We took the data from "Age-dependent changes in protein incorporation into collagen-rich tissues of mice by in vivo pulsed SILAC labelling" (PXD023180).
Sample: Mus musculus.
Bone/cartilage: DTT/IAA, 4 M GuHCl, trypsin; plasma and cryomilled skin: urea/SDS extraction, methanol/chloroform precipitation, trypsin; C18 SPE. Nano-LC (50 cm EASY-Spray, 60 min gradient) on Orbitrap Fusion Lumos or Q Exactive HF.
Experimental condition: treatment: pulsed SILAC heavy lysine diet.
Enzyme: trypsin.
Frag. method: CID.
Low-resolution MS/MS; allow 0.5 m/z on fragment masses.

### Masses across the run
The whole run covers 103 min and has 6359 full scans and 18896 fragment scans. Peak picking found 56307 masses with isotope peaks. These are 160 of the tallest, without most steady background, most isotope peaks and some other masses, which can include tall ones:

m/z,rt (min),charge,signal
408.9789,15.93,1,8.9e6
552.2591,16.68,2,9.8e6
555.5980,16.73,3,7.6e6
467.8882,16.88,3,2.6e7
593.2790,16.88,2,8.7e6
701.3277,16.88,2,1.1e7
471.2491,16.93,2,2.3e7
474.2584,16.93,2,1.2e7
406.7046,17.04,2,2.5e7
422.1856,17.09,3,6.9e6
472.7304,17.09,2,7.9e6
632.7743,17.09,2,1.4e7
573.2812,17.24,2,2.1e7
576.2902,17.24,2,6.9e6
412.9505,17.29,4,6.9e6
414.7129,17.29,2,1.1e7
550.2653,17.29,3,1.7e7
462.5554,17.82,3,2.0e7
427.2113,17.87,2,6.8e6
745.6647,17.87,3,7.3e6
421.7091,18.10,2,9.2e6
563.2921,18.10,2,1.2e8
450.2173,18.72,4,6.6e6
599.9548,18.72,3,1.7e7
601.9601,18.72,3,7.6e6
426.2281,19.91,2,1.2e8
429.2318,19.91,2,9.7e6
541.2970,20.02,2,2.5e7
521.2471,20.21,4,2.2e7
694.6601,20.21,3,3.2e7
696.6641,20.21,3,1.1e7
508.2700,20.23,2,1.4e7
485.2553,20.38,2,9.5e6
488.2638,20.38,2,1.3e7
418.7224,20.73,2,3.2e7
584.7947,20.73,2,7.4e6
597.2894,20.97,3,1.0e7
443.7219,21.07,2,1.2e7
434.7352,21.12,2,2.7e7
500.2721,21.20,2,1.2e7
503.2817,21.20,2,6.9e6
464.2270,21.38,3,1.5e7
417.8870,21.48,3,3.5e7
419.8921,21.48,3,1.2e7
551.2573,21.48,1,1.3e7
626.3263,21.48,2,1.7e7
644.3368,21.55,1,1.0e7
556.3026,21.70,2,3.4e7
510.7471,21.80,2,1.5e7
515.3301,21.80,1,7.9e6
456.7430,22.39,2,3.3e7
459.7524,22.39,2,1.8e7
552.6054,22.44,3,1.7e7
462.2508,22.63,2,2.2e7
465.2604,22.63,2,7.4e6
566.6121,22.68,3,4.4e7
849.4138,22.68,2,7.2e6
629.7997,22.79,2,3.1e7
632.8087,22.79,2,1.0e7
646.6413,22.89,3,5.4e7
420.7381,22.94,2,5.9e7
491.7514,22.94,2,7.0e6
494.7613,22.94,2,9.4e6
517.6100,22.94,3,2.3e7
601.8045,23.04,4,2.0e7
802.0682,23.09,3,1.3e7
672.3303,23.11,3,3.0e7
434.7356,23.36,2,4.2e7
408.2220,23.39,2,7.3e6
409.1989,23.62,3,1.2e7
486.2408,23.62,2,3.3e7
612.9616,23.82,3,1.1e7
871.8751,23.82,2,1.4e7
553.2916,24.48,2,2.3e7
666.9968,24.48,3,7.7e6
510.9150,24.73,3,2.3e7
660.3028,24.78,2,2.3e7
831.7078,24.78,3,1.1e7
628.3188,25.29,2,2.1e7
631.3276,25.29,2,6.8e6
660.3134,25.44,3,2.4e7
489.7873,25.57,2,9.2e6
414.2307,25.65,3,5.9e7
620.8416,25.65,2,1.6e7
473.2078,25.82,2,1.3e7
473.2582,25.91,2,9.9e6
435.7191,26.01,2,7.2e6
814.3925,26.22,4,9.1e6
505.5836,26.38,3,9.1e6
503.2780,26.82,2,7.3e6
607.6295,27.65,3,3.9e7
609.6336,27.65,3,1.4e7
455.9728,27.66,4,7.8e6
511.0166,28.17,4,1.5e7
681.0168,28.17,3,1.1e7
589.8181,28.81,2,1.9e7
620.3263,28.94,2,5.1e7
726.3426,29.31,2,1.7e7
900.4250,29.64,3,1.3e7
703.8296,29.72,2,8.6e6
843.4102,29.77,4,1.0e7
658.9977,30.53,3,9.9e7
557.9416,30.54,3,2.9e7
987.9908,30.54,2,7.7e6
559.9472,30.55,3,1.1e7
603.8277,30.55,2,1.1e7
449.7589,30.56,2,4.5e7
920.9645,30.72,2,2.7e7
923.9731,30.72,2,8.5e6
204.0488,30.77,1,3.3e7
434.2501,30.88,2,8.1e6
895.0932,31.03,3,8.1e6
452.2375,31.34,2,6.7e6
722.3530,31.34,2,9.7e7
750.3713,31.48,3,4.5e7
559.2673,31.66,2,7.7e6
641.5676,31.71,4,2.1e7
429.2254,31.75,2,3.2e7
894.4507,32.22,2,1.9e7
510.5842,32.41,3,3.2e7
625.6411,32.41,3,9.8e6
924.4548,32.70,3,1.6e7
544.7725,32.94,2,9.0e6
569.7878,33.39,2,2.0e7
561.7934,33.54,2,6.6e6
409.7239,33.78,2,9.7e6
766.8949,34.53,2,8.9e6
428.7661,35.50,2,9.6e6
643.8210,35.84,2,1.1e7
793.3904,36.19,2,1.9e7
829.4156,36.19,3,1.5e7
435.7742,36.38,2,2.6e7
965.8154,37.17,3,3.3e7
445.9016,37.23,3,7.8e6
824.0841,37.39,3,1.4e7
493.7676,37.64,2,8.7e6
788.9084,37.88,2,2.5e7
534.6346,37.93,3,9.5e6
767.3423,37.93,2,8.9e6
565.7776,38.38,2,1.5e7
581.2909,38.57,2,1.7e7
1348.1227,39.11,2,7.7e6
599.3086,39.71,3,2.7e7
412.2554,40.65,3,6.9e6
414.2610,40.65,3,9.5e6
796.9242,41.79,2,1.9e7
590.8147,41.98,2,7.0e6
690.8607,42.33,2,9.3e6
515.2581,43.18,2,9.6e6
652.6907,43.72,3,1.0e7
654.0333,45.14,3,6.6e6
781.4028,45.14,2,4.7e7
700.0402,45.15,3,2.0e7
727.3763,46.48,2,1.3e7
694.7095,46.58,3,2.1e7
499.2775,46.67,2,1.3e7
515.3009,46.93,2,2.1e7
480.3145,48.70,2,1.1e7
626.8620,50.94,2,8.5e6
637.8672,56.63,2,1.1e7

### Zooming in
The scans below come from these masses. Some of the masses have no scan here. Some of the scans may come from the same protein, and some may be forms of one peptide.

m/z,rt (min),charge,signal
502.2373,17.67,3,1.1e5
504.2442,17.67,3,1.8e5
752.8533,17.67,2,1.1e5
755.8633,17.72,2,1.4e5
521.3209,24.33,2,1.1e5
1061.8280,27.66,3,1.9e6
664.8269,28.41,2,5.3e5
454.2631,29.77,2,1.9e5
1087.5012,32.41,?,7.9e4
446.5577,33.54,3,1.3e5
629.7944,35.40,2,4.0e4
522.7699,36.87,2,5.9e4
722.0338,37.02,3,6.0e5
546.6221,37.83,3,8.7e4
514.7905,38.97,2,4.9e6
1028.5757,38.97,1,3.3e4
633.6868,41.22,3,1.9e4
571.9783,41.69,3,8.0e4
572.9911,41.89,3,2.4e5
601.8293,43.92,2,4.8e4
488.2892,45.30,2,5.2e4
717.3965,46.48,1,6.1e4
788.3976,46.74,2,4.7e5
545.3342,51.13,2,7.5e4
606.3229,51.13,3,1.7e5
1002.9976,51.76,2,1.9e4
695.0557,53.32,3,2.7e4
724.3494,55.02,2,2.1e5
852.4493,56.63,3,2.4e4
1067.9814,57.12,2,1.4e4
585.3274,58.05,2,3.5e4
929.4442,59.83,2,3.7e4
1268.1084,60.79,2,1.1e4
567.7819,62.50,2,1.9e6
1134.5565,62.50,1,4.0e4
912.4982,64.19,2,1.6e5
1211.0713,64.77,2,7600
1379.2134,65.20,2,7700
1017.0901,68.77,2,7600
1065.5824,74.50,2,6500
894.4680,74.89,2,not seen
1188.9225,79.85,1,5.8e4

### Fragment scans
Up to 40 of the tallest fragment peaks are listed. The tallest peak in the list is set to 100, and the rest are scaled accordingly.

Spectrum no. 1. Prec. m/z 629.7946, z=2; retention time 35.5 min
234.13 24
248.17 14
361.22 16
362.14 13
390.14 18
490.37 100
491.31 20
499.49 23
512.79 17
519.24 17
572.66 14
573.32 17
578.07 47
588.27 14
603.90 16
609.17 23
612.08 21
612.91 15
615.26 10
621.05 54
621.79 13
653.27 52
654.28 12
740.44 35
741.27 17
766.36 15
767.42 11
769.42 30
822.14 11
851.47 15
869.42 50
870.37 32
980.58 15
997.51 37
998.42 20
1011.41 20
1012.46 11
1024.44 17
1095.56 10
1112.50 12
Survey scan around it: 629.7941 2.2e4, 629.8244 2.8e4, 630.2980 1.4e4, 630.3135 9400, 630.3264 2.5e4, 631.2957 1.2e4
Top candidate: SFGGGSLYGGGGSR
Confidence: highly likely
Other contenders: none
Ion assignments: y6 at 490.37, y7 at 653.27, y8 at 766.36, y12 at 1024.44, y12²⁺ at 512.79, b8 at 769.42, b12 at 997.51, b7-H2O at 588.27, p-H2O²⁺ at 621.05, y6 iso1 at 491.31, y7 iso1 at 654.28, b12 iso1 at 998.42

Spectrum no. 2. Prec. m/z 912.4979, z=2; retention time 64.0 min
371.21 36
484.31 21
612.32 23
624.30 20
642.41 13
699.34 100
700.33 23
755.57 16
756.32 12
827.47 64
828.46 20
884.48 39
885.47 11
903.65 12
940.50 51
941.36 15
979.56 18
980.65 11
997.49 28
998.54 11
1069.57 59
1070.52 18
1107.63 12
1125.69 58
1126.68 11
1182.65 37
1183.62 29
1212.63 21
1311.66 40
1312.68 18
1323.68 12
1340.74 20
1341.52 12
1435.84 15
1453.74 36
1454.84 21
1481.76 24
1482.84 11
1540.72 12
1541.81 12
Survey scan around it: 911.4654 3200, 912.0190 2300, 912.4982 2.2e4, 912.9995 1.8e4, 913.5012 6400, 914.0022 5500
Top candidate: TLQGLEIELQSQLSMK[Label:13C(6)]
Confidence: more likely than not
Other contenders: TIQGLEIELQSQLSMK[Label:13C(6)] - less likely
The sequence fits with Ile and with Leu.
Ion assignments (top candidate): y3 at 371.21, y4 at 484.31, y5 at 612.32, y6 at 699.34, y7 at 827.47, y8 at 940.50, y9 at 1069.57, y10 at 1182.65, y11 at 1311.66, y13 at 1481.76, b6 at 642.41, b7 at 755.57, b8 at 884.48, b9 at 997.49, b10 at 1125.69, b11 at 1212.63, b12 at 1340.74, b13 at 1453.74, b14 at 1540.72, b6-H2O at 624.30, b9-H2O at 979.56, b10-H2O at 1107.63, b12-NH3 at 1323.68, b13-H2O at 1435.84, p-H2O²⁺ at 903.65, y6 iso1 at 700.33, y7 iso1 at 828.46, b8 iso1 at 885.47, y8 iso1 at 941.36, b9-H2O iso1 at 980.65, b9 iso1 at 998.54, y9 iso1 at 1070.52, b10 iso1 at 1126.68, y10 iso1 at 1183.62, y11 iso1 at 1312.68, b13 iso1 at 1454.84, y13 iso1 at 1482.84, b14 iso1 at 1541.81

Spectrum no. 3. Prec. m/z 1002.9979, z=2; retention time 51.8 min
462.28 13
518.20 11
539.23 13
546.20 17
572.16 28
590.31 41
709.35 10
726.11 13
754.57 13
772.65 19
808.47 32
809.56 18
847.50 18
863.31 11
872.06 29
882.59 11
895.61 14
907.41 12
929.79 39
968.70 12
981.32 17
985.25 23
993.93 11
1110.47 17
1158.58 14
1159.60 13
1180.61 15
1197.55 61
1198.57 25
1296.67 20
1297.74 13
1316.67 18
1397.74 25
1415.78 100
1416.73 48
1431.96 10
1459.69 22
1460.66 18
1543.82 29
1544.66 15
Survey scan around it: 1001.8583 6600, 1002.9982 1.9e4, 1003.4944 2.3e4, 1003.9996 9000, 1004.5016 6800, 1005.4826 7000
Top candidate: FLDGIYVSEK[Label:13C(6)]GTVQQADE
Confidence: almost certain
Other contenders: none
Ion assignments: y4 at 462.28, y5 at 590.31, y8 at 847.50, y10 at 1110.47, y11 at 1197.55, y12 at 1296.67, y13 at 1459.69, b5 at 546.20, b6 at 709.35, b7 at 808.47, b8 at 895.61, b10 at 1158.58, b12 at 1316.67, b13 at 1415.78, b14 at 1543.82, b14²⁺ at 772.65, b16²⁺ at 872.06, y5-H2O at 572.16, y11-NH3 at 1180.61, b13-H2O at 1397.74, y17²⁺ or b17²⁺ at 929.79, p-H2O²⁺ at 993.93, b7 iso1 at 809.56, y11 iso1 at 1198.57, y12 iso1 at 1297.74, b13 iso1 at 1416.73, y13 iso1 at 1460.66, b14 iso1 at 1544.66

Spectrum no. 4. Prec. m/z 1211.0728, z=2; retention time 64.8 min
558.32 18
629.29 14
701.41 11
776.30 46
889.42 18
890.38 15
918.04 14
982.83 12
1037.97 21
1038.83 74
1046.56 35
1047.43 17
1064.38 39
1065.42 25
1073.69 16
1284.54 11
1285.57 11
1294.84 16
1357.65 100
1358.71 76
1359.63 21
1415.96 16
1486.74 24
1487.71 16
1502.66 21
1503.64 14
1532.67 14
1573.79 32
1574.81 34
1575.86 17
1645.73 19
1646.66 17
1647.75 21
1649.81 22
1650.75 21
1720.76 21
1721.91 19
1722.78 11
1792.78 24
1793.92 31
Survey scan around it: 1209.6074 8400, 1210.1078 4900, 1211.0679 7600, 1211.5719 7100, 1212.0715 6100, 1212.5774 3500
Top candidate: AFGAPGEAFSEPEEILFANSM[Oxidation]GK[Label:13C(6)]
Confidence: highly likely
Other contenders: none
Ion assignments: y5 at 558.32, y6 at 629.29, y7 at 776.30, y8 at 889.42, y12 at 1357.65, y13 at 1486.74, y14 at 1573.79, y15 at 1720.76, y19²⁺ at 1037.97, y20²⁺ at 1073.69, b8 at 701.41, b11 at 1064.38, b15 at 1532.67, b16 at 1645.73, b17 at 1792.78, b11 iso1 at 1065.42, y12 iso1 at 1358.71, y13 iso1 at 1487.71, y14 iso1 at 1574.81, b16 iso1 at 1646.66, y15 iso1 at 1721.91, b17 iso1 at 1793.92

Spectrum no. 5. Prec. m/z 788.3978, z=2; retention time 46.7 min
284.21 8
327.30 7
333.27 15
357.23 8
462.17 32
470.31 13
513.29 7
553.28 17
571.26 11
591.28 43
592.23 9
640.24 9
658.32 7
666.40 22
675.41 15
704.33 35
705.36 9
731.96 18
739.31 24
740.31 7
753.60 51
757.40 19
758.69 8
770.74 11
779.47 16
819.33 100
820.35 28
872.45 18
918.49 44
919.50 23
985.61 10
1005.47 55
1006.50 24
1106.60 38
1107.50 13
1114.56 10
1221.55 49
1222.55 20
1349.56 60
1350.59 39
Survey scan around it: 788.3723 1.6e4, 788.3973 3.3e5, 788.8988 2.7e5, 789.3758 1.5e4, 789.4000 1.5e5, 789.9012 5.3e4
Top candidate: ILGADTSVDLEETGR
Confidence: almost certain
Other contenders: none
Ion assignments: y3 at 333.27, y4 at 462.17, y5 at 591.28, y6 at 704.33, y7 at 819.33, y8 at 918.49, y9 at 1005.47, y10 at 1106.60, y11 at 1221.55, y13 at 1349.56, y13²⁺ at 675.41, y14²⁺ at 731.96, b3 at 284.21, b5 at 470.31, b6 at 571.26, b7 at 658.32, b8 at 757.40, b9 at 872.45, b10 at 985.61, b11 at 1114.56, y13-H2O²⁺ at 666.40, b6-H2O at 553.28, b7-H2O at 640.24, b8-H2O at 739.31, a4 at 327.30, p-H2O²⁺ at 779.47, y5 iso1 at 592.23, y6 iso1 at 705.36, b8-H2O iso1 at 740.31, y7 iso1 at 820.35, y8 iso1 at 919.50, y9 iso1 at 1006.50, y10 iso1 at 1107.50, y11 iso1 at 1222.55, y13 iso1 at 1350.59

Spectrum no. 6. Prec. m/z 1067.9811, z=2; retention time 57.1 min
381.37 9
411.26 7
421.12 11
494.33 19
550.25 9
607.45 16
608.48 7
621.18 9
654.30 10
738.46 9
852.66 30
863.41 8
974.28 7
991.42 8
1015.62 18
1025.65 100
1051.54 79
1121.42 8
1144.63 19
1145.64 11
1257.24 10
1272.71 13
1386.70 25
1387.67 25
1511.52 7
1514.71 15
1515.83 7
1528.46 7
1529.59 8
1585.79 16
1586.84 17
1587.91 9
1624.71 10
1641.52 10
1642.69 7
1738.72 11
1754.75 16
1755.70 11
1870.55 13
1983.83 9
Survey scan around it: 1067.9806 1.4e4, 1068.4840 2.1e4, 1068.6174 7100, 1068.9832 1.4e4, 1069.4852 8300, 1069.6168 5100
Top candidate: C[Carbamidomethyl]EMEAQNQEYNMLLDIK[Label:13C(6)]
Confidence: almost certain
Other contenders: none
Ion assignments: y3 at 381.37, y4 at 494.33, y5 at 607.45, y6 at 738.46, y7 at 852.66, y8 at 1015.62, y9 at 1144.63, y10 at 1272.71, y11 at 1386.70, y12 at 1514.71, y13 at 1585.79, b3 at 421.12, b4 at 550.25, b5 at 621.18, b7 at 863.41, b8 at 991.42, b12 at 1528.46, b13 at 1641.52, b14 at 1754.75, b8-NH3 at 974.28, b12-NH3 at 1511.52, b13-NH3 at 1624.71, y5 iso1 at 608.48, y9 iso1 at 1145.64, y11 iso1 at 1387.67, y12 iso1 at 1515.83, b12 iso1 at 1529.59, y13 iso1 at 1586.84, b13 iso1 at 1642.69, b14 iso1 at 1755.70

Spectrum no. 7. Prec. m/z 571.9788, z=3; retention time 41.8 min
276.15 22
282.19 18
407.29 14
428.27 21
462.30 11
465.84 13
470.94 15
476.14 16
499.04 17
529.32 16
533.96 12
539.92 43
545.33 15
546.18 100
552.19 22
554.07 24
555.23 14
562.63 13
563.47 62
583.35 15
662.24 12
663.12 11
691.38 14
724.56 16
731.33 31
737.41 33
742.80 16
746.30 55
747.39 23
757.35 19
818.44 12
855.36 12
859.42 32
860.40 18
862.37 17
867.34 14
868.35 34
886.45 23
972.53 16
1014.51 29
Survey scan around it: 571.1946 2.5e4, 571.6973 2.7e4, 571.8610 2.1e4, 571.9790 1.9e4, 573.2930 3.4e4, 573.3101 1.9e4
Top candidate: DNGK[Label:13C(6)]HALIIYDDLSK[Label:13C(6)]
Confidence: more likely than not
Other contenders: none
Ion assignments: y5 at 583.35, y6 at 746.30, y7 at 859.42, y8 at 972.53, y13²⁺ at 742.80, y14³⁺ at 533.96, b8 at 855.36, b8²⁺ at 428.27, y6 iso1 at 747.39, y7 iso1 at 860.40

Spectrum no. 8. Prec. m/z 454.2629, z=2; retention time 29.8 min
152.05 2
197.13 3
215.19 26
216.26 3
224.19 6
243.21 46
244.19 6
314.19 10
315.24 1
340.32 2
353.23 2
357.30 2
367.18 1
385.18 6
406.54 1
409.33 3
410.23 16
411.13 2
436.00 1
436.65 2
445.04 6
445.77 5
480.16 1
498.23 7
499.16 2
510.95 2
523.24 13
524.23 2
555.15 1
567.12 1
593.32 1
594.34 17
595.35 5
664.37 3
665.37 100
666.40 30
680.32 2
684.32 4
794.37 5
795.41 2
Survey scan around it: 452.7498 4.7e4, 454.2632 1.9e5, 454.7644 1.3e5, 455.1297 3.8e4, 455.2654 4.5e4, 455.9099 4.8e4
Top candidate: LEAALGEAK[Label:13C(6)]
Confidence: almost certain
Other contenders: none
Ion assignments: y2 at 224.19, y3 at 353.23, y4 at 410.23, y5 at 523.24, y6 at 594.34, y7 at 665.37, y8 at 794.37, b2 at 243.21, b3 at 314.19, b4 at 385.18, b5 at 498.23, b7 at 684.32, b4-H2O at 367.18, a2 at 215.19, y4 iso1 at 411.13, b5 iso1 at 499.16, y5 iso1 at 524.23, y6 iso1 at 595.35, y7 iso1 at 666.40, y8 iso1 at 795.41

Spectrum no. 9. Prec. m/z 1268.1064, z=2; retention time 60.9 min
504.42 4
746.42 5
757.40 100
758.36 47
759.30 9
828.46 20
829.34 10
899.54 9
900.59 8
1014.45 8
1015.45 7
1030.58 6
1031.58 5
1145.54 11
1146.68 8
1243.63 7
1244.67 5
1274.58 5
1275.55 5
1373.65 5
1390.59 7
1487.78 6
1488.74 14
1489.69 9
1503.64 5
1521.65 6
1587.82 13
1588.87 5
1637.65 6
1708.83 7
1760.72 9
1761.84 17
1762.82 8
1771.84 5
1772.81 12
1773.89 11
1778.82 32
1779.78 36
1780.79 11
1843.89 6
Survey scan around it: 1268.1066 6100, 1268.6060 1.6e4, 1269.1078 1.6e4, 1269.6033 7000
Top candidate: EFSSQLAGQVN[Deamidated]VEMDAAPGVDLTR
Confidence: highly likely
Other contenders: EFSSQLAGQ[Deamidated]VNVEMDAAPGVDLTR - less likely
The peaks do not settle the modification site.
Ion assignments (top candidate): y4 at 504.42, y7 at 757.40, y8 at 828.46, y9 at 899.54, y10 at 1014.45, y12 at 1274.58, y14 at 1488.74, y15 at 1587.82, y17 at 1772.81, y18 at 1843.89, b13 at 1390.59, b14 at 1521.65, b17 at 1778.82, b7-NH3 at 746.42, b10-NH3 at 1030.58, b12-H2O at 1243.63, b14-H2O at 1503.64, b17-H2O at 1760.72, b17-NH3 at 1761.84, y11 or b11-NH3 at 1145.54, y7 iso1 at 758.36, y8 iso1 at 829.34, y10 iso1 at 1015.45, b10-NH3 iso1 at 1031.58, y12 iso1 at 1275.55, y14 iso1 at 1489.69, y15 iso1 at 1588.87, b17-NH3 iso1 at 1762.82, y17 iso1 at 1773.89, b17 iso1 at 1779.78

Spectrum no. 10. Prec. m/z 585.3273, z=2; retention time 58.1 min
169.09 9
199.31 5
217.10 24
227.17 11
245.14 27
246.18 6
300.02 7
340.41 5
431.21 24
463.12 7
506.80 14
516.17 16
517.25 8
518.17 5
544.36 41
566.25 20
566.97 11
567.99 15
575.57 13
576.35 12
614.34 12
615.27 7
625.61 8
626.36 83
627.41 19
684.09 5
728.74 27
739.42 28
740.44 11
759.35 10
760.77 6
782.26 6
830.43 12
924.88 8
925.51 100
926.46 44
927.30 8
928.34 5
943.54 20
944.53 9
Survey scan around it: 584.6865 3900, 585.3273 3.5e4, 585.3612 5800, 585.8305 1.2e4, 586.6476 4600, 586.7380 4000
Top candidate: LMWIPVYGGK[Label:13C(6)]
Confidence: more likely than not
Other contenders: none
Ion assignments: y6 at 626.36, y7 at 739.42, y8 at 925.51, y8²⁺ at 463.12, b2 at 245.14, b3 at 431.21, b4 at 544.36, b6 at 740.44, b2-H2O at 227.17, a2 at 217.10, y6 iso1 at 627.41, y8 iso1 at 926.46

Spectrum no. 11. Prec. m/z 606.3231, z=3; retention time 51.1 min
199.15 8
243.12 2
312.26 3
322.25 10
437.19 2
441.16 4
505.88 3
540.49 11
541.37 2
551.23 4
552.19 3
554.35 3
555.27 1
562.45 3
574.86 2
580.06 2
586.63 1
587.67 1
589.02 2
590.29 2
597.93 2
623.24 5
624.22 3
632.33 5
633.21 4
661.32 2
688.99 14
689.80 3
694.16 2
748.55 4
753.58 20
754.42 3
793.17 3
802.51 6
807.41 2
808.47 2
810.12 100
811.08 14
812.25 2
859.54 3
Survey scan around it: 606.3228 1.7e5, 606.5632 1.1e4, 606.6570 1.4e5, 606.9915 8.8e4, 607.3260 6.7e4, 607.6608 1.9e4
Top candidate: VVLEIDNARLAADDFR
Confidence: almost certain
Other contenders: none
Ion assignments: y2 at 322.25, y3 at 437.19, y5 at 623.24, y7 at 807.41, y10²⁺ at 574.86, y11²⁺ at 632.33, y12²⁺ at 688.99, y13²⁺ at 753.58, y14²⁺ at 810.12, y14³⁺ at 540.49, y15²⁺ at 859.54, b2 at 199.15, b3 at 312.26, b4 at 441.16, b5 at 554.35, b9²⁺ at 505.88, b10²⁺ at 562.45, b11²⁺ at 597.93, b14²⁺ at 748.55, b5 iso1 at 555.27

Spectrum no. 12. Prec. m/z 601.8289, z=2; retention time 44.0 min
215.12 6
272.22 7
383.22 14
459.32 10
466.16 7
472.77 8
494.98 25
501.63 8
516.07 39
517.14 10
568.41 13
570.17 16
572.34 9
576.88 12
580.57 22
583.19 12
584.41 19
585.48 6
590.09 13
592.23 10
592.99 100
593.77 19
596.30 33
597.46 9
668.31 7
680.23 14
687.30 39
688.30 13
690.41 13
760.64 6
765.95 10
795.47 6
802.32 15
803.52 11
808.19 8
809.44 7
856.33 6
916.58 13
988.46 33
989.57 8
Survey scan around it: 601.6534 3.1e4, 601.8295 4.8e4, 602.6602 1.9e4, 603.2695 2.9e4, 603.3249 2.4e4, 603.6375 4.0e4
Top candidate: ITWDPPSGPVK[Label:13C(6)]
Confidence: more likely than not
Other contenders: none
Ion assignments: y7 at 687.30, y8 at 802.32, y9 at 988.46, b2 at 215.12, b4 at 516.07, y6-H2O at 572.34, b3-H2O at 383.22, p-H2O²⁺ at 592.99, b4 iso1 at 517.14, y7 iso1 at 688.30, y9 iso1 at 989.57

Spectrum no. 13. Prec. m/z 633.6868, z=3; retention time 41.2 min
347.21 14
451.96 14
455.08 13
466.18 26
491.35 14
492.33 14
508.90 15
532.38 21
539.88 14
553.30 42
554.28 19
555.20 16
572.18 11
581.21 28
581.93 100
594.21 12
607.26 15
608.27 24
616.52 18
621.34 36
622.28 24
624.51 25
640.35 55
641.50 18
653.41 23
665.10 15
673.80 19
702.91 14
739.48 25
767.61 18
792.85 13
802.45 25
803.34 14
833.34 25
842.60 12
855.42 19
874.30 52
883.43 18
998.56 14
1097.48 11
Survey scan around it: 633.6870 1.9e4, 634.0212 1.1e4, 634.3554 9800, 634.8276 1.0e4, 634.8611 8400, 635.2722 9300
Top candidate: GGK[Label:13C(6)]PEEVVVDGSVSSTVLK[Label:13C(6)]
Confidence: almost certain
Other contenders: none
Ion assignments: y4 at 466.18, y5 at 553.30, y6 at 640.35, y7 at 739.48, y9 at 883.43, y10 at 998.56, y11 at 1097.48, b8 at 802.45, b10²⁺ at 508.90, b12²⁺ at 581.21, b14²⁺ at 673.80, b18²⁺ at 874.30, y3-H2O at 347.21, b13-H2O²⁺ at 621.34, y5 iso1 at 554.28, y6 iso1 at 641.50, b8 iso1 at 803.34

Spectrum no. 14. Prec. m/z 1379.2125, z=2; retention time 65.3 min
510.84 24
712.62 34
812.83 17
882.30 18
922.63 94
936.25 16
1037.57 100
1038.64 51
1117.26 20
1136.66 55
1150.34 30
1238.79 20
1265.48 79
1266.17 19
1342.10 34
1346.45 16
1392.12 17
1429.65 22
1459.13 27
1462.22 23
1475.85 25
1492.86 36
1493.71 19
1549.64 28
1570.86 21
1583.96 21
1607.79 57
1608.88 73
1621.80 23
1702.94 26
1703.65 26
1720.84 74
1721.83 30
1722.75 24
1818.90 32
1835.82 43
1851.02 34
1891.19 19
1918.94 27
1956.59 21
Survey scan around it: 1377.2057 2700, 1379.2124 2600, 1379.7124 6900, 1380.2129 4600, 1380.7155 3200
Top candidate: IVYTSADGTEINEVEVDPITTFPLK[Label:13C(6)]
Confidence: highly likely
Other contenders: none
Ion assignments: y6 at 712.62, y8 at 922.63, y10 at 1136.66, y11 at 1265.48, y14 at 1607.79, b11 at 1150.34, b14 at 1492.86, b15 at 1621.80, b17 at 1835.82, b16-NH3 at 1703.65, b17-NH3 at 1818.90, y9 or b10 at 1037.57, y13-H2O or b14-NH3 at 1475.85, y15-H2O or b16-H2O at 1702.94, y15 or b16 at 1720.84

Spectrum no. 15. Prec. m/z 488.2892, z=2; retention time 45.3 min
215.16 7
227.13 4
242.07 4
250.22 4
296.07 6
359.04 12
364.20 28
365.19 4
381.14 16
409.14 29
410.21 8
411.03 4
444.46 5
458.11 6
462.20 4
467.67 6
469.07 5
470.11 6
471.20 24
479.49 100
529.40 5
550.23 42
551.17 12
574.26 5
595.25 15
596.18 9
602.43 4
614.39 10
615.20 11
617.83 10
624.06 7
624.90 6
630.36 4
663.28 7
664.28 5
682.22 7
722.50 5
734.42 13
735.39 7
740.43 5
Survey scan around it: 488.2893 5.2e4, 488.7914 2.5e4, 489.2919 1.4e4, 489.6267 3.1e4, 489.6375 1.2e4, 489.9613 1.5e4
Top candidate: QLALWNPK[Label:13C(6)]
Confidence: almost certain
Other contenders: none
Ion assignments: y2 at 250.22, y3 at 364.20, y4 at 550.23, y5 at 663.28, y6 at 734.42, b2 at 242.07, b3-NH3 at 296.07, b4-NH3 at 409.14, b5-NH3 at 595.25, p-H2O²⁺ at 479.49, y3 iso1 at 365.19, b4-NH3 iso1 at 410.21, y4 iso1 at 551.17, y6 iso1 at 735.39

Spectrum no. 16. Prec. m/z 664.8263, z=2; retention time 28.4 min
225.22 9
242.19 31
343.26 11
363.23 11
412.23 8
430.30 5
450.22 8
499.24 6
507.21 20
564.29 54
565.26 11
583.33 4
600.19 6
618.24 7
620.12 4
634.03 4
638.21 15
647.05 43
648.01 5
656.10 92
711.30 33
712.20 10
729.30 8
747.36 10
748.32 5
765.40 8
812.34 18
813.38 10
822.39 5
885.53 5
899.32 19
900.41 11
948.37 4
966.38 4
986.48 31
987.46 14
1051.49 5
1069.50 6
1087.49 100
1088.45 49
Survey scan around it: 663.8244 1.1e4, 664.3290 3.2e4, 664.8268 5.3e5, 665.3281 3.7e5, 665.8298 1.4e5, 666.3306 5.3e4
Top candidate: LQTSSTFGGSSTR
Confidence: almost certain
Other contenders: none
Ion assignments: y3 at 363.23, y4 at 450.22, y5 at 507.21, y6 at 564.29, y7 at 711.30, y8 at 812.34, y9 at 899.32, y10 at 986.48, y11 at 1087.49, b2 at 242.19, b3 at 343.26, b4 at 430.30, b6 at 618.24, b7 at 765.40, b8 at 822.39, b10 at 966.38, y11-H2O at 1069.50, b2-NH3 at 225.22, b4-H2O at 412.23, b5-H2O at 499.24, b6-H2O at 600.19, b7-H2O at 747.36, b10-H2O at 948.37, p-H2O²⁺ at 656.10, y6 iso1 at 565.26, y7 iso1 at 712.20, y8 iso1 at 813.38, y9 iso1 at 900.41, y10 iso1 at 987.46, y11 iso1 at 1088.45

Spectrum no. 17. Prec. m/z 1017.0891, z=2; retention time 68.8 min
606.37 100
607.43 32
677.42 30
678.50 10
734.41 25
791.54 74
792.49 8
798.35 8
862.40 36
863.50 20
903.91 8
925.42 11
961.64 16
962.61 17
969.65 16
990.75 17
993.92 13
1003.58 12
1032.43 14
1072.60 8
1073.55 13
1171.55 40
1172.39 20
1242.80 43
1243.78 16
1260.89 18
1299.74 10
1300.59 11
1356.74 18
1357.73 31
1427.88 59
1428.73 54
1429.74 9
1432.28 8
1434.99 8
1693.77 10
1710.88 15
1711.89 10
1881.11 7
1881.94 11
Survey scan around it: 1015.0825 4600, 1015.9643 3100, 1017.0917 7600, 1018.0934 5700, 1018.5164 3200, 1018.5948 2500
Top candidate: LVQIEYALAAVAGGAPSVGIK[Label:13C(6)]
Confidence: highly likely
Other contenders: none
Ion assignments: y6 at 606.37, y7 at 677.42, y8 at 734.41, y9 at 791.54, y10 at 862.40, y11 at 961.64, y12 at 1032.43, b10 at 1072.60, b11 at 1171.55, b12 at 1242.80, b13 at 1299.74, b14 at 1356.74, b15 at 1427.88, b18 at 1710.88, b20 at 1881.11, b18-NH3 at 1693.77, y6 iso1 at 607.43, y7 iso1 at 678.50, y9 iso1 at 792.49, y10 iso1 at 863.50, b11 iso1 at 1172.39, b12 iso1 at 1243.78, b15 iso1 at 1428.73, b18 iso1 at 1711.89

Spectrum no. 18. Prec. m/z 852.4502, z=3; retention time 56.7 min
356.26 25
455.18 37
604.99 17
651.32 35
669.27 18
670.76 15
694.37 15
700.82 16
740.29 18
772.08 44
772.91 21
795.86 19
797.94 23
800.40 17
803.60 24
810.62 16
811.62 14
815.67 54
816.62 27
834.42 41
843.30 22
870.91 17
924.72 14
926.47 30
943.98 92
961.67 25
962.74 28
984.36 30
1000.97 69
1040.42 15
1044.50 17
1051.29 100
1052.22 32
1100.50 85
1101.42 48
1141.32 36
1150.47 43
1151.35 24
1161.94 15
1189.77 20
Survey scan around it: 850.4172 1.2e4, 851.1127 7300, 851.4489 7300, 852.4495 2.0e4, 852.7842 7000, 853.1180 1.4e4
Top candidate: AGQVVTIWASGAGATHSPPTDLVWK[Label:13C(6)]
Confidence: highly likely
Other contenders: none
Ion assignments: y8 at 961.67, y15²⁺ at 772.08, y16²⁺ at 815.67, y18²⁺ at 943.98, y19²⁺ at 1000.97, y20²⁺ at 1051.29, y21²⁺ at 1100.50, y22²⁺ at 1150.47, b4 at 356.26, b5 at 455.18, b7 at 669.27, b9 at 926.47, b17²⁺ at 797.94, b7-H2O at 651.32, b12 or y22-H2O²⁺ at 1141.32

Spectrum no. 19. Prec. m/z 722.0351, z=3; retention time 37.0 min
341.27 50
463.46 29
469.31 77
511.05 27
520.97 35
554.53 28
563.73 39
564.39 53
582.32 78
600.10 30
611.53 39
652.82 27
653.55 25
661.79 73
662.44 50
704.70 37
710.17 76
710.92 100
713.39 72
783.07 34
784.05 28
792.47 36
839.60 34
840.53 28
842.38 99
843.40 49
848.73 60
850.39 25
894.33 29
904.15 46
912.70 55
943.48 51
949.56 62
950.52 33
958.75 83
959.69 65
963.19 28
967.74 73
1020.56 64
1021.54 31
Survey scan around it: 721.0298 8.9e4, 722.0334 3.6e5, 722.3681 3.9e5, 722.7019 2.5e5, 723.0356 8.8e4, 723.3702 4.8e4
Top candidate: TEELNK[Label:13C(6)]EVASNTEMIQTSK[Label:13C(6)]
Confidence: almost certain
Other contenders: none
Ion assignments: y3 at 341.27, y4 at 469.31, y5 at 582.32, y6 at 713.39, y7 at 842.38, y8 at 943.48, y17²⁺ at 967.74, b7 at 850.39, b8 at 949.56, b9 at 1020.56, b9²⁺ at 511.05, b10²⁺ at 554.53, b11²⁺ at 611.53, b12²⁺ at 661.79, b15²⁺ at 848.73, b16²⁺ at 912.70, b17²⁺ at 963.19, b12-H2O²⁺ at 652.82, y16-H2O²⁺ or y16-NH3²⁺ at 894.33, y7 iso1 at 843.40, b8 iso1 at 950.52, b9 iso1 at 1021.54

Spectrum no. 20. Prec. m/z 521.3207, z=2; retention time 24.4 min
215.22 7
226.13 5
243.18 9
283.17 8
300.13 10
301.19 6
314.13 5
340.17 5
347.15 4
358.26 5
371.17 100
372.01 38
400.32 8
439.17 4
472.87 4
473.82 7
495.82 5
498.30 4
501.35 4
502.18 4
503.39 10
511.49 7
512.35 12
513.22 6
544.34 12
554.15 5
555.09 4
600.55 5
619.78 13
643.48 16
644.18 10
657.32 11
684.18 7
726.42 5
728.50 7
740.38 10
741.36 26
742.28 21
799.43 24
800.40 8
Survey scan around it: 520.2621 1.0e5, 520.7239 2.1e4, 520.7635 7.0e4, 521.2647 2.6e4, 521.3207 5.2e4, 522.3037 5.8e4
Compared with scan 8, this peptide measures about 134.12 Da heavier. Shared peaks include scan 8's b2, b3, b5 and b7. Moved by the same mass: scan 8's y2 to 358.26 (y3 here), y4 to 544.34 (y5 here), y5 to 657.32 (y6 here), y6 to 728.50 (y7 here), y7 to 799.43 (y8 here).
Top candidate: LEAALGEAK[Label:13C(6)]K[Label:13C(6)]
Confidence: almost certain
Other contenders: none
Ion assignments: y3 at 358.26, y5 at 544.34, y6 at 657.32, y7 at 728.50, y8 at 799.43, y8²⁺ at 400.32, b2 at 243.18, b3 at 314.13, b5 at 498.30, b7 at 684.18, y3-H2O at 340.17, a2 at 215.22, p-H2O²⁺ at 512.35, y8 iso1 at 800.40

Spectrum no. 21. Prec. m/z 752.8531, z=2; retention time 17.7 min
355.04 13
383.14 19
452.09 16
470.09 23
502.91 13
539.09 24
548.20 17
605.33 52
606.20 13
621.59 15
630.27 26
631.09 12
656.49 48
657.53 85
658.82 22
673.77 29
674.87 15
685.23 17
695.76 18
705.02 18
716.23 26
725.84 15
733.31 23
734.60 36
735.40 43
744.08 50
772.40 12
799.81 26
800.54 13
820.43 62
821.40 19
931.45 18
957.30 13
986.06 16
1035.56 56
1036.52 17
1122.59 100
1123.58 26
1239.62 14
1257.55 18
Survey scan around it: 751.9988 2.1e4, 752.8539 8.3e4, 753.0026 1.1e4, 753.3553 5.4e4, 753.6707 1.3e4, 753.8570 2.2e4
Top candidate: ASSHSSQSQGGGSVTK
Confidence: almost certain
Other contenders: none
Ion assignments: y6 at 548.20, y7 at 605.33, y8 at 733.31, y9 at 820.43, y11 at 1035.56, y12 at 1122.59, y13²⁺ at 630.27, y14²⁺ at 673.77, b4 at 383.14, b5 at 470.09, b7 at 685.23, b8 at 772.40, b10 at 957.30, b14 at 1257.55, y10-NH3 at 931.45, b14-H2O at 1239.62, p-H2O²⁺ at 744.08, y7 iso1 at 606.20, y9 iso1 at 821.40, y11 iso1 at 1036.52, y12 iso1 at 1123.58

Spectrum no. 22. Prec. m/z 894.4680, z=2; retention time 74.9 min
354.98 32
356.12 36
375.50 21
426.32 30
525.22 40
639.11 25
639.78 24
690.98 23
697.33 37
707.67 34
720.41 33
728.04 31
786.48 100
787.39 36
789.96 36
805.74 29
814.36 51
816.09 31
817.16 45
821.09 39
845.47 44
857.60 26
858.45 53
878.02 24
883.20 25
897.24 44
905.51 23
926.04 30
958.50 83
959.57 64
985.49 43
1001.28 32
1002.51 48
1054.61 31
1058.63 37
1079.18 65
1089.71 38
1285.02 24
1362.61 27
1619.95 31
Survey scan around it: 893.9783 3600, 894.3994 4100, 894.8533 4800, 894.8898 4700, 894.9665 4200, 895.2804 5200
Top candidate: NFLENLVTAFNVGSEK[Label:13C(6)]
Confidence: almost certain
Other contenders: none
Ion assignments: y4 at 426.32, y5 at 525.22, y6 at 639.11, y7 at 786.48, y8 at 857.60, y9 at 958.50, y12 at 1285.02, y13²⁺ at 707.67, b3 at 375.50, b9 at 1002.51, b12 at 1362.61, y7 iso1 at 787.39, y9 iso1 at 959.57

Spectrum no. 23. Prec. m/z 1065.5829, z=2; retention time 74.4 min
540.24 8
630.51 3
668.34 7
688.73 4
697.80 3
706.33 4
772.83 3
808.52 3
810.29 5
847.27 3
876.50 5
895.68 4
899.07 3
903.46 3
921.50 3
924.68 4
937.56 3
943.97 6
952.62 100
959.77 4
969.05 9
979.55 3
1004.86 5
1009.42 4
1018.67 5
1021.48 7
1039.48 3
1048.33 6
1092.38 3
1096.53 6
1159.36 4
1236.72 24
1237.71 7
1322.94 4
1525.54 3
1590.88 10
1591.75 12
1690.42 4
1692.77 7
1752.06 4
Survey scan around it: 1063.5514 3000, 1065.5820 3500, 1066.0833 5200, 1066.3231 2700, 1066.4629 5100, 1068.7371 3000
Top candidate: ILPDTPQEPFALWEILNK[Label:13C(6)]
Confidence: highly likely
Other contenders: none
Ion assignments: y6 at 808.52, y7 at 921.50, y10 at 1236.72, y13 at 1590.88, y16²⁺ at 952.62, b5 at 540.24, b12 at 1322.94, y7-H2O at 903.46, b8-H2O at 876.50, y10 iso1 at 1237.71, y13 iso1 at 1591.75

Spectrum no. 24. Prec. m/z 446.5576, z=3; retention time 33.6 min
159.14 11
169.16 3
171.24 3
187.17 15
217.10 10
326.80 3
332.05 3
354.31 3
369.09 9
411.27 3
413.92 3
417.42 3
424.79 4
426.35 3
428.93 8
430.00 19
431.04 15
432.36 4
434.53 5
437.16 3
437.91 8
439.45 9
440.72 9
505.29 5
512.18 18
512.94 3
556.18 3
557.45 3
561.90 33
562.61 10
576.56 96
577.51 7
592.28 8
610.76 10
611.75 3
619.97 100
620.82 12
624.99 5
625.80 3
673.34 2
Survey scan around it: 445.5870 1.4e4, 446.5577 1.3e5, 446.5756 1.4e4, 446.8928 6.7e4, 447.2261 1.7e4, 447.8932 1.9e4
Top candidate: VSEEWYNRVR
Confidence: almost certain
Other contenders: none
Ion assignments: y5²⁺ at 354.31, y7²⁺ at 512.18, y8²⁺ at 576.56, y9²⁺ at 619.97, b2 at 187.17, y9-H2O²⁺ at 610.76, b2-H2O at 169.16, p-H2O³⁺ at 440.72, imm W at 159.14

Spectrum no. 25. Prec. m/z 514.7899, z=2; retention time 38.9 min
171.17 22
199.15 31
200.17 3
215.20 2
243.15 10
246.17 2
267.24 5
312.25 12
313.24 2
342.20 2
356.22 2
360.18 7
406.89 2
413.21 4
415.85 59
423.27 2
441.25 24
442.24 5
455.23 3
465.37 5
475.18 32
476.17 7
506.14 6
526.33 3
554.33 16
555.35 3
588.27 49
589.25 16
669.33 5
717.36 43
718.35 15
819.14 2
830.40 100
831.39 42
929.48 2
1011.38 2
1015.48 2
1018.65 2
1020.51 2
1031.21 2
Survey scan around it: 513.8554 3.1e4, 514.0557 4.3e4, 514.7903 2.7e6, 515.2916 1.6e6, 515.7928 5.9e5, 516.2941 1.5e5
Compared with scan 11, this peptide measures about 788.38 Da lighter. Shared peaks include that scan's b2, b3, b4 and b5. Moved by the same mass, divided by the ion's charge: scan 11's y14²⁺ to 415.85 (y7²⁺ here), y15²⁺ to 465.37 (y8²⁺ here).
Top candidate: VVLEIDNAR
Confidence: almost certain
Other contenders: none
Ion assignments: y2 at 246.17, y3 at 360.18, y4 at 475.18, y5 at 588.27, y6 at 717.36, y7 at 830.40, y7²⁺ at 415.85, y8 at 929.48, y8²⁺ at 465.37, b2 at 199.15, b3 at 312.25, b4 at 441.25, b5 at 554.33, b6 at 669.33, y3-H2O at 342.20, y7-H2O²⁺ at 406.89, b4-H2O at 423.27, a2 at 171.17, a4 at 413.21, a5 at 526.33, b4 iso1 at 442.24, y4 iso1 at 476.17, b5 iso1 at 555.35, y5 iso1 at 589.25, y6 iso1 at 718.35, y7 iso1 at 831.39

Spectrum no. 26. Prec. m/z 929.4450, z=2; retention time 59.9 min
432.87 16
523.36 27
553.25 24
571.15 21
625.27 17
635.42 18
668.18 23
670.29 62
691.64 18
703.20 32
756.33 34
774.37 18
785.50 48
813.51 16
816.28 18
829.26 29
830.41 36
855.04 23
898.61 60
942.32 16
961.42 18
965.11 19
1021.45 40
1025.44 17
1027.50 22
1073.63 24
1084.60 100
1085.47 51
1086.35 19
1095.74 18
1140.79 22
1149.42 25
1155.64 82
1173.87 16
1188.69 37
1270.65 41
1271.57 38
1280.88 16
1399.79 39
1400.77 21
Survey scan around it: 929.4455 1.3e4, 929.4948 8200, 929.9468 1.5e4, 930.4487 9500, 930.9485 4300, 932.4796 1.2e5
Top candidate: SGEGQEDAGELDFSGLLK[Label:13C(6)]
Confidence: almost certain
Other contenders: none
Ion assignments: y5 at 523.36, y6 at 670.29, y7 at 785.50, y8 at 898.61, y9 at 1027.50, y10 at 1084.60, y11 at 1155.64, y12 at 1270.65, y13 at 1399.79, b7 at 703.20, b8 at 774.37, b11 at 1073.63, b12 at 1188.69, b6-NH3 at 571.15, b8-H2O at 756.33, b10-H2O at 942.32, y10 iso1 at 1085.47, y12 iso1 at 1271.57, y13 iso1 at 1400.77

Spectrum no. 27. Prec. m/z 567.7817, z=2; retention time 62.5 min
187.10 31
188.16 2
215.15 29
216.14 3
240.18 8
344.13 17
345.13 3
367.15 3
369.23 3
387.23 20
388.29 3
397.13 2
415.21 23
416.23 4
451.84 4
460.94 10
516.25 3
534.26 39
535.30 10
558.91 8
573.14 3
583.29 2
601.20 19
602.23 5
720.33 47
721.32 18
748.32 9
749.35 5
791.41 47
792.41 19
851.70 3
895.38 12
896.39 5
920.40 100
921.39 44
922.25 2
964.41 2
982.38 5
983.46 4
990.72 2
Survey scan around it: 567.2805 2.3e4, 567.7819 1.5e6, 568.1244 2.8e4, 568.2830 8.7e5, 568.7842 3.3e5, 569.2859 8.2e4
Top candidate: DVEAWFFSK[Label:13C(6)]
Confidence: almost certain
Other contenders: none
Ion assignments: y2 at 240.18, y3 at 387.23, y4 at 534.26, y5 at 720.33, y6 at 791.41, y7 at 920.40, y7²⁺ at 460.94, b2 at 215.15, b3 at 344.13, b4 at 415.21, b5 at 601.20, b6 at 748.32, b7 at 895.38, b8 at 982.38, y3-H2O at 369.23, y4-H2O at 516.25, y7-H2O²⁺ at 451.84, b4-H2O at 397.13, b5-H2O at 583.29, b8-H2O at 964.41, a2 at 187.10, p-H2O²⁺ at 558.91, y3 iso1 at 388.29, b4 iso1 at 416.23, y4 iso1 at 535.30, b5 iso1 at 602.23, y5 iso1 at 721.32, b6 iso1 at 749.35, y6 iso1 at 792.41, b7 iso1 at 896.39, y7 iso1 at 921.39, b8 iso1 at 983.46

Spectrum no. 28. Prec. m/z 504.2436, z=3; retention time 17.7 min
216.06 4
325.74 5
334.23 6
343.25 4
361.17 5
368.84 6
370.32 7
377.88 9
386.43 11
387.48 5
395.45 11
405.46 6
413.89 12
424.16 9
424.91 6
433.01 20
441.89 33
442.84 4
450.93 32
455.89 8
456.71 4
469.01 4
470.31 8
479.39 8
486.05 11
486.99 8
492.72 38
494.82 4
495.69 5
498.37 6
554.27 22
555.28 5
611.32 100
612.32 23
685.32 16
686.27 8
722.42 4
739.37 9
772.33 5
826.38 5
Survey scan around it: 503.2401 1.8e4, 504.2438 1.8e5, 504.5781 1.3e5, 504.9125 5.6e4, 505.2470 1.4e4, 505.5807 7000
Against scan 21, this peptide measures about 6.02 Da heavier. Recurring here: that scan's b7 and b8. Shifted by that mass: scan 21's y6 to 554.27, y7 to 611.32, y8 to 739.37, y9 to 826.38.
Top candidate: ASSHSSQSQGGGSVTK[Label:13C(6)]
Confidence: more likely than not
Other contenders: none
Ion assignments: y6 at 554.27, y7 at 611.32, y8 at 739.37, y8²⁺ at 370.32, y9 at 826.38, y9²⁺ at 413.89, b7 at 685.32, b7²⁺ at 343.25, b8 at 772.33, b9²⁺ at 450.93, y8-H2O²⁺ at 361.17, b8-H2O²⁺ at 377.88, b9-H2O²⁺ at 441.89, b10-H2O²⁺ or b5 at 470.31, y6 iso1 at 555.28, y7 iso1 at 612.32, b7 iso1 at 686.27

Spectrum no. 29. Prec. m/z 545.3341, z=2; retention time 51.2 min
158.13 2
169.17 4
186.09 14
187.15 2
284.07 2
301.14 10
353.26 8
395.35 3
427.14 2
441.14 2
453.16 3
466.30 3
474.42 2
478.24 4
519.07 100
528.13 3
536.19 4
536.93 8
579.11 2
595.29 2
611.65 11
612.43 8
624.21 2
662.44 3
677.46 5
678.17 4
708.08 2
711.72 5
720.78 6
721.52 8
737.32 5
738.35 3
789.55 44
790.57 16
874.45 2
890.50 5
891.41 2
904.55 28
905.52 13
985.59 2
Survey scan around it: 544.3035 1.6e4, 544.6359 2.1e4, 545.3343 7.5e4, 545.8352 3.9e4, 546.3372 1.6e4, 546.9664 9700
Top candidate: NADPILISLK[Label:13C(6)]
Confidence: almost certain
Other contenders: none
Ion assignments: y3 at 353.26, y4 at 466.30, y7 at 789.55, y7²⁺ at 395.35, y8 at 904.55, b2 at 186.09, b3 at 301.14, b7 at 737.32, b2-NH3 at 169.17, b3-NH3 at 284.07, a2 at 158.13, b7 iso1 at 738.35, y7 iso1 at 790.57, y8 iso1 at 905.52

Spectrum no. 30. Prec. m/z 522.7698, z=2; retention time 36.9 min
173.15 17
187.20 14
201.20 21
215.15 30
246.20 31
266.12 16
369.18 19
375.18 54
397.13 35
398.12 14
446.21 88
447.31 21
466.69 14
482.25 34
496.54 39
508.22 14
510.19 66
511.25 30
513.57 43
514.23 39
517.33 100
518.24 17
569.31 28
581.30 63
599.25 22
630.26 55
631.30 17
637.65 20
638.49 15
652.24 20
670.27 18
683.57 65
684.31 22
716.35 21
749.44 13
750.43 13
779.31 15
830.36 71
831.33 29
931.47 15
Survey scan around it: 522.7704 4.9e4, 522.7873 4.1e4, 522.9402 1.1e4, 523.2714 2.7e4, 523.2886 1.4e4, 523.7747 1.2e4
Top candidate: EGDLLAAQ[Deamidated]AR
Confidence: almost certain
Other contenders: none
Ion assignments: y2 at 246.20, y3 at 375.18, y4 at 446.21, y5 at 517.33, y6 at 630.26, b6 at 599.25, b7 at 670.27, b4-H2O at 397.13, b6-H2O at 581.30, b7-H2O at 652.24, p-H2O²⁺ at 513.57, y4 iso1 at 447.31, y5 iso1 at 518.24, y6 iso1 at 631.30

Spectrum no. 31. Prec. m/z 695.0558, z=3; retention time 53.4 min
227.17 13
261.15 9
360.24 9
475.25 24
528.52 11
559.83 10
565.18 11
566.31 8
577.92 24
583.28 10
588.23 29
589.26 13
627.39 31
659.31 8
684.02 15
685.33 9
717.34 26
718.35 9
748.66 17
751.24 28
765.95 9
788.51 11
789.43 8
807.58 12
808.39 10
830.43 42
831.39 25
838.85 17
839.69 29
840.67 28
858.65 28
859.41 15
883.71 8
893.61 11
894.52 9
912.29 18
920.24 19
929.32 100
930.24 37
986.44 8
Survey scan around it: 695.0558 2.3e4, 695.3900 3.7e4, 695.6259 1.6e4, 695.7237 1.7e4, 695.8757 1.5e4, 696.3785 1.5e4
Relative to scan 25, the neutral mass is about 1054.58 Da heavier. Recurring here: scan 25's y3, y4, y5, y6 and y7.
Top candidate: ILAATIDNSRVVLEIDNAR
Confidence: almost certain
Other contenders: none
Ion assignments: y3 at 360.24, y4 at 475.25, y5 at 588.23, y6 at 717.34, y7 at 830.43, y14²⁺ at 807.58, y16²⁺ at 893.61, b2 at 227.17, b6 at 583.28, b10²⁺ at 528.52, b11²⁺ at 577.92, b12²⁺ at 627.39, b13²⁺ at 684.02, b14²⁺ at 748.66, y17²⁺ or y8 at 929.32, y5 iso1 at 589.26, y6 iso1 at 718.35, y7 iso1 at 831.39

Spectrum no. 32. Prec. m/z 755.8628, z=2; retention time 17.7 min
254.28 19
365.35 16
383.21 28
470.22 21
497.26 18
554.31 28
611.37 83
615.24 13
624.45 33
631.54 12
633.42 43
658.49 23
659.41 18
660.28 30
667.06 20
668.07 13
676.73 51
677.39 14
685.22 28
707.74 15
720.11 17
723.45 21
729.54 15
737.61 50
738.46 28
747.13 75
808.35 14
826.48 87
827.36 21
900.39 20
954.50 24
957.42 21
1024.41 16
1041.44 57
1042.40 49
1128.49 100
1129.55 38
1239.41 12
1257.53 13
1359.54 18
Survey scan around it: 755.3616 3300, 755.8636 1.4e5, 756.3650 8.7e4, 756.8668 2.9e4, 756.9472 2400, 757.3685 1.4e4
Against scan 21, this peptide measures about 6.02 Da heavier. The peaks in common include scan 21's b4, b5, b7, b10 and b14. Shifted by that mass: scan 21's y6 to 554.31, y7 to 611.37, y9 to 826.48, y11 to 1041.44, y12 to 1128.49.
Top candidate: ASSHSSQSQGGGSVTK[Label:13C(6)]
Confidence: almost certain
Other contenders: none
Ion assignments: y2 at 254.28, y5 at 497.26, y6 at 554.31, y7 at 611.37, y9 at 826.48, y10 at 954.50, y11 at 1041.44, y12 at 1128.49, y13²⁺ at 633.42, y14²⁺ at 676.73, b4 at 383.21, b5 at 470.22, b7 at 685.22, b9 at 900.39, b10 at 957.42, b14 at 1257.53, y9-H2O at 808.35, y11-NH3 at 1024.41, y13-H2O²⁺ at 624.45, p-H2O²⁺ at 747.13, y9 iso1 at 827.36, y12 iso1 at 1129.55

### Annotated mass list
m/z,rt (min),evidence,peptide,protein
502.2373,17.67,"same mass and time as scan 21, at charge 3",ASSHSSQSQGGGSVTK,Lmna
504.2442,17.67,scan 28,ASSHSSQSQGGGSVTK[Label:13C(6)] (uncertain),"Lmna, if the peptide is right"
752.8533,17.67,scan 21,ASSHSSQSQGGGSVTK,Lmna
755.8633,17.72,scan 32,ASSHSSQSQGGGSVTK[Label:13C(6)],Lmna
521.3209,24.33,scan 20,LEAALGEAK[Label:13C(6)]K[Label:13C(6)],Lmna
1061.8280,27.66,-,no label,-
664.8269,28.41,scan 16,LQTSSTFGGSSTR,Krt15 (or a close relative)
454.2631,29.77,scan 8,LEAALGEAK[Label:13C(6)],Lmna
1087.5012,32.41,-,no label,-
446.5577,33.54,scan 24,VSEEWYNRVR,Col14a1
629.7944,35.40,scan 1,SFGGGSLYGGGGSR,Krt15 (or a close relative)
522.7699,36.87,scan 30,EGDLLAAQ[Deamidated]AR,Lmna
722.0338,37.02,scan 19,TEELNK[Label:13C(6)]EVASNTEMIQTSK[Label:13C(6)],Krt15 (or a close relative)
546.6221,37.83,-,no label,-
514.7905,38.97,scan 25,VVLEIDNAR,Krt15 (or a close relative)
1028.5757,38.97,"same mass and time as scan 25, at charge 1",VVLEIDNAR,Krt15 (or a close relative)
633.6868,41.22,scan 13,GGK[Label:13C(6)]PEEVVVDGSVSSTVLK[Label:13C(6)],Col14a1
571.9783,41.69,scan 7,DNGK[Label:13C(6)]HALIIYDDLSK[Label:13C(6)] (uncertain),"Atp5f1a, if the peptide is right"
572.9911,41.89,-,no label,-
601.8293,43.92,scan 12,ITWDPPSGPVK[Label:13C(6)] (uncertain),"Col14a1, if the peptide is right"
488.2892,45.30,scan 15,QLALWNPK[Label:13C(6)],Coro1c
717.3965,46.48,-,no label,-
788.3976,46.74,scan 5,ILGADTSVDLEETGR,Atp5f1a
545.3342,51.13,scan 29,NADPILISLK[Label:13C(6)],Coro1c
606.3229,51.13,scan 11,VVLEIDNARLAADDFR,Krt15 (or a close relative)
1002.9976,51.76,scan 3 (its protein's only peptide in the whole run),FLDGIYVSEK[Label:13C(6)]GTVQQADE,Rpl9 (rests on one peptide)
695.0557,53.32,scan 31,ILAATIDNSRVVLEIDNAR,Krt15 (or a close relative)
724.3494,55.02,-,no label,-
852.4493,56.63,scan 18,AGQVVTIWASGAGATHSPPTDLVWK[Label:13C(6)],Lmna
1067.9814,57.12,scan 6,C[Carbamidomethyl]EMEAQNQEYNMLLDIK[Label:13C(6)],Krt15 (or a close relative)
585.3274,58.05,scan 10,LMWIPVYGGK[Label:13C(6)] (uncertain),"Col14a1, if the peptide is right"
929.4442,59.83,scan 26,SGEGQEDAGELDFSGLLK[Label:13C(6)],Mybpc1
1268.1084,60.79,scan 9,EFSSQLAGQVN[Deamidated]VEMDAAPGVDLTR (site uncertain),Krt15 (or a close relative)
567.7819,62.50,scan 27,DVEAWFFSK[Label:13C(6)],Krt15 (or a close relative)
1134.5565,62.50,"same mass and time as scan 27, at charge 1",DVEAWFFSK[Label:13C(6)],Krt15 (or a close relative)
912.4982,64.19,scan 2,TLQGLEIELQSQLSMK[Label:13C(6)] (I or L uncertain),Krt15 (or a close relative)
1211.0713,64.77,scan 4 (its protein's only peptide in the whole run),AFGAPGEAFSEPEEILFANSM[Oxidation]GK[Label:13C(6)],Asprv1 (rests on one peptide)
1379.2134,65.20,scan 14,IVYTSADGTEINEVEVDPITTFPLK[Label:13C(6)],Col14a1
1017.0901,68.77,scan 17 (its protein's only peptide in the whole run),LVQIEYALAAVAGGAPSVGIK[Label:13C(6)],Psma2 (rests on one peptide)
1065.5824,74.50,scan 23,ILPDTPQEPFALWEILNK[Label:13C(6)],Col14a1
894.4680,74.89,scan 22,NFLENLVTAFNVGSEK[Label:13C(6)],Col14a1
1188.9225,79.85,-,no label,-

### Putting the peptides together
- Scans 1, 2, 6, 9, 11, 16, 19, 25, 27 and 31: 10 peptides of Keratin, type I cytoskeletal 15 (Krt15, Q61414). These scans cover residues 6-18, 28-41, 160-185, 243-266, 285-312, 321-336 and 373-389 of its 452 residues. 1 of the peptides could also come from a close relative.
- Scans 8, 18, 20, 21, 30 and 32: 5 peptides of Prelamin-A/C (Lmna, P48678). These scans cover residues 124-133, 172-181, 402-417 and 491-515 of its 665 residues. Scan 28 may belong here too.
- Scans 13, 14, 22, 23 and 24: 5 peptides of Collagen alpha-1(XIV) chain (Col14a1, Q80X19). These scans cover residues 180-195, 393-411, 568-592, 838-847 and 1295-1312 of its 1797 residues. Scans 10 and 12 may belong here too.
- Scans 15 and 29: 2 peptides of Coronin-1C (Coro1c, Q9WUM4). These scans cover residues 244-251 and 382-391 of its 474 residues.